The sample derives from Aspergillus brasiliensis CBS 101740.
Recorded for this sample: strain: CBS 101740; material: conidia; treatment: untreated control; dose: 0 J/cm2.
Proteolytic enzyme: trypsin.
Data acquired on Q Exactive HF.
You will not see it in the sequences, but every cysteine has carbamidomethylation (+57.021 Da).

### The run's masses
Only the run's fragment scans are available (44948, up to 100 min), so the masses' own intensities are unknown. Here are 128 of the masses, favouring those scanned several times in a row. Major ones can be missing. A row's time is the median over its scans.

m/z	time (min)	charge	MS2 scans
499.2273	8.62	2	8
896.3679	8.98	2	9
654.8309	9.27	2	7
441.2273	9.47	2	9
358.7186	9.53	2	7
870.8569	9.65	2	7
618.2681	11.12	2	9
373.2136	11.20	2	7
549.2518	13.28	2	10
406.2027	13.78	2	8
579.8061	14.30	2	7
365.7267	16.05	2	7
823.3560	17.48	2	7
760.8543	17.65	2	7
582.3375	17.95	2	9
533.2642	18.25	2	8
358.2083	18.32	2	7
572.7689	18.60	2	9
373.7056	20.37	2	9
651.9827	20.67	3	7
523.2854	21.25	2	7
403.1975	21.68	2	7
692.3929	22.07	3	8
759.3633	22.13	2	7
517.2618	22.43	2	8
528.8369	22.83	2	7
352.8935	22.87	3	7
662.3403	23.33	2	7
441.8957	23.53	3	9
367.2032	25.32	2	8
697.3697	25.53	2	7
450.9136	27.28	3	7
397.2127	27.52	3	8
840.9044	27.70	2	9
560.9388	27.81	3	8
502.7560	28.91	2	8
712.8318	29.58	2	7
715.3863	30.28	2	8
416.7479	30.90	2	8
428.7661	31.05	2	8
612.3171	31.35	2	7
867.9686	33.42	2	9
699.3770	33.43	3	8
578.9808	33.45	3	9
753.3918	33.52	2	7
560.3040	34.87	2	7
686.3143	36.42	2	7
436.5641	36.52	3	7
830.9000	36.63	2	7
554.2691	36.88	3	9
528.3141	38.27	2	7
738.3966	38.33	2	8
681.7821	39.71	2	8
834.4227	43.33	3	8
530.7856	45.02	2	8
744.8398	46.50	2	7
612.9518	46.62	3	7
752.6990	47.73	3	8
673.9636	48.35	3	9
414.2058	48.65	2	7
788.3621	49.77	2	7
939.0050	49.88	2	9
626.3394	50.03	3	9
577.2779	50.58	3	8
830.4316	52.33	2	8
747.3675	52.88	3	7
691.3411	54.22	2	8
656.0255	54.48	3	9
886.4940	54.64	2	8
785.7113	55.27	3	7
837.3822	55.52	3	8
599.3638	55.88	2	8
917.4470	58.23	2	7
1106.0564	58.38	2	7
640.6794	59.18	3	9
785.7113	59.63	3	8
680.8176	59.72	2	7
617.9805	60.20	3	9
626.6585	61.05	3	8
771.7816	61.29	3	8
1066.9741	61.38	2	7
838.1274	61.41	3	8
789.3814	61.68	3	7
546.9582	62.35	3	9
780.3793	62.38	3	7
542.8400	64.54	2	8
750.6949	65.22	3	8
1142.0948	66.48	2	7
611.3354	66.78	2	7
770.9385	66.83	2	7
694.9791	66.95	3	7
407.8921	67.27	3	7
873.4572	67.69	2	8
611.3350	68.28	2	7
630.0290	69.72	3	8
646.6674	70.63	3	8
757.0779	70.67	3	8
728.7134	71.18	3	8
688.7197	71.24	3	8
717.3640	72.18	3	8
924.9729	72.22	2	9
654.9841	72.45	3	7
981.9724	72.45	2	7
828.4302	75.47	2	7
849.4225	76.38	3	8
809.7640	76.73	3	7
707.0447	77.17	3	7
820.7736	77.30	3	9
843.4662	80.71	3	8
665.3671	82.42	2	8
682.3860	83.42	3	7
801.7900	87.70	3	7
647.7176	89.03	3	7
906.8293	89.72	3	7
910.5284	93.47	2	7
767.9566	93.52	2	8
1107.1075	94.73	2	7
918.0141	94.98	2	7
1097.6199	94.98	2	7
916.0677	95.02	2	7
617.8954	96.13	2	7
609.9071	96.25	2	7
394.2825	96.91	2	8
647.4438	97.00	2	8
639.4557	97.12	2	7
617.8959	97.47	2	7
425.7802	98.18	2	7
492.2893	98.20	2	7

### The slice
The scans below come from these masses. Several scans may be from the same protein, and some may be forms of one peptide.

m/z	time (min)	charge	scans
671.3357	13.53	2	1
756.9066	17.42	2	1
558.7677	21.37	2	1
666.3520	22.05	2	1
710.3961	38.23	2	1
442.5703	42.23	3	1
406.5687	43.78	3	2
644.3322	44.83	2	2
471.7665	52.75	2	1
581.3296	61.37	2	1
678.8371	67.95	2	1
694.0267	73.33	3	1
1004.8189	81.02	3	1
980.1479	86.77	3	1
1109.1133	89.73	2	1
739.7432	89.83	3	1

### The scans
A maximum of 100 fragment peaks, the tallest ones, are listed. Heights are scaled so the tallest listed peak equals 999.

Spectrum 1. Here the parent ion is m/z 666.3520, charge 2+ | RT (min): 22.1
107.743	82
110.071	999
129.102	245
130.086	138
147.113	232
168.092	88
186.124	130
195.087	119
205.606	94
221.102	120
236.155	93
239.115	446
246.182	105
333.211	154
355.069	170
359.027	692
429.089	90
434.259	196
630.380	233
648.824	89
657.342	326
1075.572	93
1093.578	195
Sequences that fit:
1. HTTFNTPVTSVK, probability 0.99
Fragment annotation: 110.07 immonium H, 239.12 b(2), 657.34 prec-H2O 2+, 129.10 y(1)-H2O, 630.38 y(6), 147.11 y(1), 434.26 y(4), 1093.58 y(10), 333.21 y(3), 130.09 y(1)-NH3, 221.10 b(2)-H2O, 246.18 y(2), 1075.57 y(10)-H2O

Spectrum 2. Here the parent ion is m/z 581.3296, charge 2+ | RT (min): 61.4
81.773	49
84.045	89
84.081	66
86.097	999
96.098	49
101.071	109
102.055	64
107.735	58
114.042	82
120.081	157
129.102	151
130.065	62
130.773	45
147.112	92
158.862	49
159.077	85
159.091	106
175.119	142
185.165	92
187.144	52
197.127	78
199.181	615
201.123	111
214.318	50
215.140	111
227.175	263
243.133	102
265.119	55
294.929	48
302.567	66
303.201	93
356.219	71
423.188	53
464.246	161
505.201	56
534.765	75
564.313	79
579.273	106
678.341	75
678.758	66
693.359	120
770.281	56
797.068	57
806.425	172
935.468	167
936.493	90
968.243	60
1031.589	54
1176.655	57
Sequences that fit:
1. LLEIEFNGVK, probability 0.99
Fragment annotation: 86.10 immonium L/I, 199.18 a(2), 227.18 b(2), 806.43 y(7), 935.47 y(8), 120.08 immonium F, 129.10 y(1)-H2O, 693.36 y(6), 215.14 int(LE-CO), 243.13 int(LE), 303.20 y(3), 147.11 y(1), 84.05 immonium E-H2O, 564.31 y(5), 356.22 b(3), 84.08 immonium K-NH3, 102.06 immonium E

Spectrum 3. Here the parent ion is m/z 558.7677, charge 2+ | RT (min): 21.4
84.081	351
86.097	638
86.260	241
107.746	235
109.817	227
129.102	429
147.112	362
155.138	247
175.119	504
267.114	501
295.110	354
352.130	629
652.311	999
Sequences that fit:
1. MYGIPENHR, probability 0.95
Fragment annotation: 652.31 y(5), 86.10 immonium L/I, 352.13 b(3), 175.12 y(1), 267.11 a(2), 295.11 b(2)

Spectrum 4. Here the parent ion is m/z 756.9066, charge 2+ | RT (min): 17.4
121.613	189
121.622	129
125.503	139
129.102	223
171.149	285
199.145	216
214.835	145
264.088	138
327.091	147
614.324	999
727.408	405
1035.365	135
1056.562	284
Sequences that fit:
1. VVEESNKIPVNER, probability 0.90
Fragment annotation: 614.32 y(5), 727.41 y(6), 171.15 a(2), 1056.56 y(9), 199.15 b(2)

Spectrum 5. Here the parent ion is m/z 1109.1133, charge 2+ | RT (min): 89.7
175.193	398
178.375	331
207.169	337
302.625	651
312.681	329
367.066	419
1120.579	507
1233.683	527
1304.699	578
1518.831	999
Sequences that fit:
1. TGNVDLVTLALNLYTQGISPK, probability 0.60
Fragment annotation: 1518.83 y(14), 1304.70 y(12), 1233.68 y(11), 1120.58 y(10)

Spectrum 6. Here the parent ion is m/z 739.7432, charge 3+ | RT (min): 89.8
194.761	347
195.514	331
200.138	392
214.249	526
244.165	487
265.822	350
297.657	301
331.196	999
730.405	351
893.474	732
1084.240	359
Sequences that fit:
1. TGNVDLVTLALNLYTQGISPK, probability 0.60
Fragment annotation: 331.20 y(3), 893.47 y(8), 244.17 y(2), 730.41 y(7)

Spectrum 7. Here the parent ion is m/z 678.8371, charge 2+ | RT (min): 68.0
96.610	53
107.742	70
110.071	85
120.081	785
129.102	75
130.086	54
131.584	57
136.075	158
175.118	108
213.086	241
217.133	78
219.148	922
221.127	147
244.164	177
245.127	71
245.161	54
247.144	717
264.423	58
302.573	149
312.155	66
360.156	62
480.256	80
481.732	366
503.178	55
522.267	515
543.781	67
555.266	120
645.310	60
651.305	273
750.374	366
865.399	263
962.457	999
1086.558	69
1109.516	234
Sequences that fit:
1. FVFPDVEPYSR via the M+1 peak, probability 0.99
Fragment annotation: 962.46 y(8), 219.15 a(2), 120.08 immonium F, 247.14 b(2), 522.27 y(4), 750.37 y(6), 481.73 y(8) 2+, 651.31 y(5), 865.40 y(7), 213.09 int(PD), 1109.52 y(9), 136.08 immonium Y, 555.27 y(9) 2+, 175.12 y(1), 245.13 y(2)-NH3, 312.16 int(PDV), 360.16 int(FPD)

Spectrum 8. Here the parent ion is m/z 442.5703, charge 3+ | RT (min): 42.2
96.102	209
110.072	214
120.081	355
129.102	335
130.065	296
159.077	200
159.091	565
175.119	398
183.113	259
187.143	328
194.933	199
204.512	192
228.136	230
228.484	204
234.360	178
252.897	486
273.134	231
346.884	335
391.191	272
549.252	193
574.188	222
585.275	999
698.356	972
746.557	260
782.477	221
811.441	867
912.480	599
Sequences that fit:
1. INWTIIGHSER, probability 0.99
Fragment annotation: 585.28 y(5), 698.36 y(6), 811.44 y(7), 912.48 y(8), 159.09 immonium W, 175.12 y(1), 391.19 y(3), 228.14 b(2), 110.07 immonium H

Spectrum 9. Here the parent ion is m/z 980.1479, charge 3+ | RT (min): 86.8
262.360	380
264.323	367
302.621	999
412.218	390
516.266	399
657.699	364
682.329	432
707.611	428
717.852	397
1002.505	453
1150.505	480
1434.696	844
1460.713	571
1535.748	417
Sequences that fit:
1. DLSDIAPSGGLFTQTPMANSELFEQIR via the M+1 peak, probability 0.60
Fragment annotation: 1434.70 y(12), 1535.75 y(13), 717.85 y(12) 2+, 412.22 int(PSGGL)

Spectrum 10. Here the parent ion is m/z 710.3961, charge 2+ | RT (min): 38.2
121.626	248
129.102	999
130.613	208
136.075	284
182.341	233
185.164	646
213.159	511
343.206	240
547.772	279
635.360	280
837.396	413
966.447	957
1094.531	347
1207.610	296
Sequences that fit:
1. VILKESDEFIAR, probability 0.90
Fragment annotation: 966.45 y(8), 185.16 a(2), 213.16 b(2), 837.40 y(7), 1094.53 y(9), 1207.61 y(10), 635.36 y(5), 547.77 y(9) 2+

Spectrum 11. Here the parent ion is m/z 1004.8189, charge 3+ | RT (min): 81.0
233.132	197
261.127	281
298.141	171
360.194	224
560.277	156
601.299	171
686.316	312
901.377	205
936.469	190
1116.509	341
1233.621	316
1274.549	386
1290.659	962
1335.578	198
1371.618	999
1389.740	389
Sequences that fit:
1. M[+15.9949]LVDIGYKEIEVSFPSASQTDFDFTR via the M+1 peak, probability 0.60
Fragment annotation: 1371.62 y(12), 1274.55 y(11), 1116.51 y(9), 686.32 y(12) 2+, 261.13 b(2), 360.19 b(3), 233.13 a(2), 936.47 b(8)

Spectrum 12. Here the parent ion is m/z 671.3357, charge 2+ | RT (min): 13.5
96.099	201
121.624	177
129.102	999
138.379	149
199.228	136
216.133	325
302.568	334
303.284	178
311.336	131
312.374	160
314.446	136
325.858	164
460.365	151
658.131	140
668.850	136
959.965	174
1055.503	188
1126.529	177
Sequences that fit:
1. KSRDHSGASGPSR, probability 0.55
Fragment annotation: 216.13 b(2), 1126.53 y(11)

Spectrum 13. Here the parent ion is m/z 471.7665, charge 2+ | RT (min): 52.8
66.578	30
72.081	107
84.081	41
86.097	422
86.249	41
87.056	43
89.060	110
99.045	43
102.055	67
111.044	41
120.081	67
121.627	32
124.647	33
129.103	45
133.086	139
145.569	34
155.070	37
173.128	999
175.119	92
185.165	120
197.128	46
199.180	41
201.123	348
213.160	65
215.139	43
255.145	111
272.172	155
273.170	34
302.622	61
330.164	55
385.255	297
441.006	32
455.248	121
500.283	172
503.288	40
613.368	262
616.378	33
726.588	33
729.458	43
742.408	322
Sequences that fit:
1. SLELDLPR, probability 0.99
Fragment annotation: 173.13 a(2), 86.10 immonium L/I, 201.12 b(2), 742.41 y(6), 385.26 y(3), 613.37 y(5), 500.28 y(4), 272.17 y(2), 255.15 y(2)-NH3, 175.12 y(1), 102.06 immonium E, 330.16 b(3)

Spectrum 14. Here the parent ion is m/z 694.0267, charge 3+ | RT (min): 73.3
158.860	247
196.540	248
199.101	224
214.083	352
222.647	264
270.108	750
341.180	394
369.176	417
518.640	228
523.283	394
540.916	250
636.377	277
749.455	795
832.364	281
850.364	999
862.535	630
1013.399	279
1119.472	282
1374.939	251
Sequences that fit:
1. GGPGHEDTVPGDVIILATGFK, probability 0.90
Fragment annotation: 850.36 b(9), 749.46 y(7), 270.11 int(PGD), 862.54 y(8), 369.18 int(VPGD), 523.28 y(5), 1119.47 b(12), 832.36 b(9)-H2O, 636.38 y(6)

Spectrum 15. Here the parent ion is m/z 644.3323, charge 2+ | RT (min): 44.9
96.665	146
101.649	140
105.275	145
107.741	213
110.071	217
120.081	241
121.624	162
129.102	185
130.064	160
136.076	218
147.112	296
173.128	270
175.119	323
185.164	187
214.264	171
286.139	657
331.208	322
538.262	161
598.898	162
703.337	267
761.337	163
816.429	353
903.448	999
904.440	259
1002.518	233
Sequences that fit:
1. GDIVSLEQDGVR, probability 0.99
Fragment annotation: 903.45 y(8), 286.14 b(3), 816.43 y(7), 175.12 y(1), 331.21 y(3), 703.34 y(6), 1002.52 y(9)

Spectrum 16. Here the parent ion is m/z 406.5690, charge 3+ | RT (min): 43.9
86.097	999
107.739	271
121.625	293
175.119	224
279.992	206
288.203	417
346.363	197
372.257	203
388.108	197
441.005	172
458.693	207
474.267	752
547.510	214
Sequences that fit:
1. M[+15.9949]LKLEIGEIR, probability 0.75
Fragment annotation: 86.10 immonium L/I, 474.27 y(4), 288.20 y(2), 175.12 y(1)

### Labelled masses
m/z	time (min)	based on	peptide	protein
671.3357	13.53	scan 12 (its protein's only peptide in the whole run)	KSRDHSGASGPSR (uncertain)	Transcription initiation factor TFIID subunit 2 (A0A1L9UIU6), if the peptide is right (rests on one peptide)
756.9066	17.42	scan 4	VVEESNKIPVNER	2-isopropylmalate synthase (A0A1L9URD3)
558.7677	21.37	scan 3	MYGIPENHR	Major facilitator superfamily (MFS) profile domain-containing protein (A0A1L9UFK8)
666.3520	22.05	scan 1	HTTFNTPVTSVK	FAD/NAD(P)-binding domain-containing protein (A0A1L9UNU0)
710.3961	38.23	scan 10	VILKESDEFIAR	Triosephosphate isomerase (A0A1L9UZR2)
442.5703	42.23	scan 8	INWTIIGHSER	Triosephosphate isomerase (A0A1L9UZR2)
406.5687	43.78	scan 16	M[+15.9949]LKLEIGEIR (uncertain)	Major facilitator superfamily (MFS) profile domain-containing protein (A0A1L9UFK8), if the peptide is right
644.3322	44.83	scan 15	GDIVSLEQDGVR	FAD/NAD(P)-binding domain-containing protein (A0A1L9UNU0)
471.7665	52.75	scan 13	SLELDLPR	2-isopropylmalate synthase (A0A1L9URD3)
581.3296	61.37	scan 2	LLEIEFNGVK	V-type proton ATPase catalytic subunit A (A0A1L9UVR8)
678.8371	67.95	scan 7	FVFPDVEPYSR via the M+1 peak	Major facilitator superfamily (MFS) profile domain-containing protein (A0A1L9UFK8)
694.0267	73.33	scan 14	GGPGHEDTVPGDVIILATGFK	FAD/NAD(P)-binding domain-containing protein (A0A1L9UNU0)
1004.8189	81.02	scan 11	M[+15.9949]LVDIGYKEIEVSFPSASQTDFDFTR via the M+1 peak (uncertain)	2-isopropylmalate synthase (A0A1L9URD3), if the peptide is right
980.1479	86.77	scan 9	DLSDIAPSGGLFTQTPMANSELFEQIR via the M+1 peak (uncertain)	FAD/NAD(P)-binding domain-containing protein (A0A1L9UNU0), if the peptide is right
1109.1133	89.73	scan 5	TGNVDLVTLALNLYTQGISPK (uncertain)	2-isopropylmalate synthase (A0A1L9URD3), if the peptide is right
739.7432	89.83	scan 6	TGNVDLVTLALNLYTQGISPK (uncertain)	2-isopropylmalate synthase (A0A1L9URD3), if the peptide is right

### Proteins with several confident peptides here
- Scans 1, 14 and 15: 3 peptides of FAD/NAD(P)-binding domain-containing protein (ASPBRDRAFT_122078, A0A1L9UNU0). These scans cover residues 145-156, 325-336 and 347-367 of its 517 residues. Scan 9 may belong here too.
- Scans 3 and 7: 2 peptides of Major facilitator superfamily (MFS) profile domain-containing protein (ASPBRDRAFT_129121, A0A1L9UFK8). These scans cover residues 259-267 and 517-527 of its 557 residues. Scan 16 may belong here too.
- Scans 4 and 13: 2 peptides of 2-isopropylmalate synthase (ASPBRDRAFT_39403, A0A1L9URD3). These scans cover residues 316-328 and 402-409 of its 626 residues. Scans 5, 6 and 11 may belong here too.
- Scans 8 and 10: 2 peptides of Triosephosphate isomerase (ASPBRDRAFT_165916, A0A1L9UZR2). These scans cover residues 87-97 and 99-110 of its 249 residues.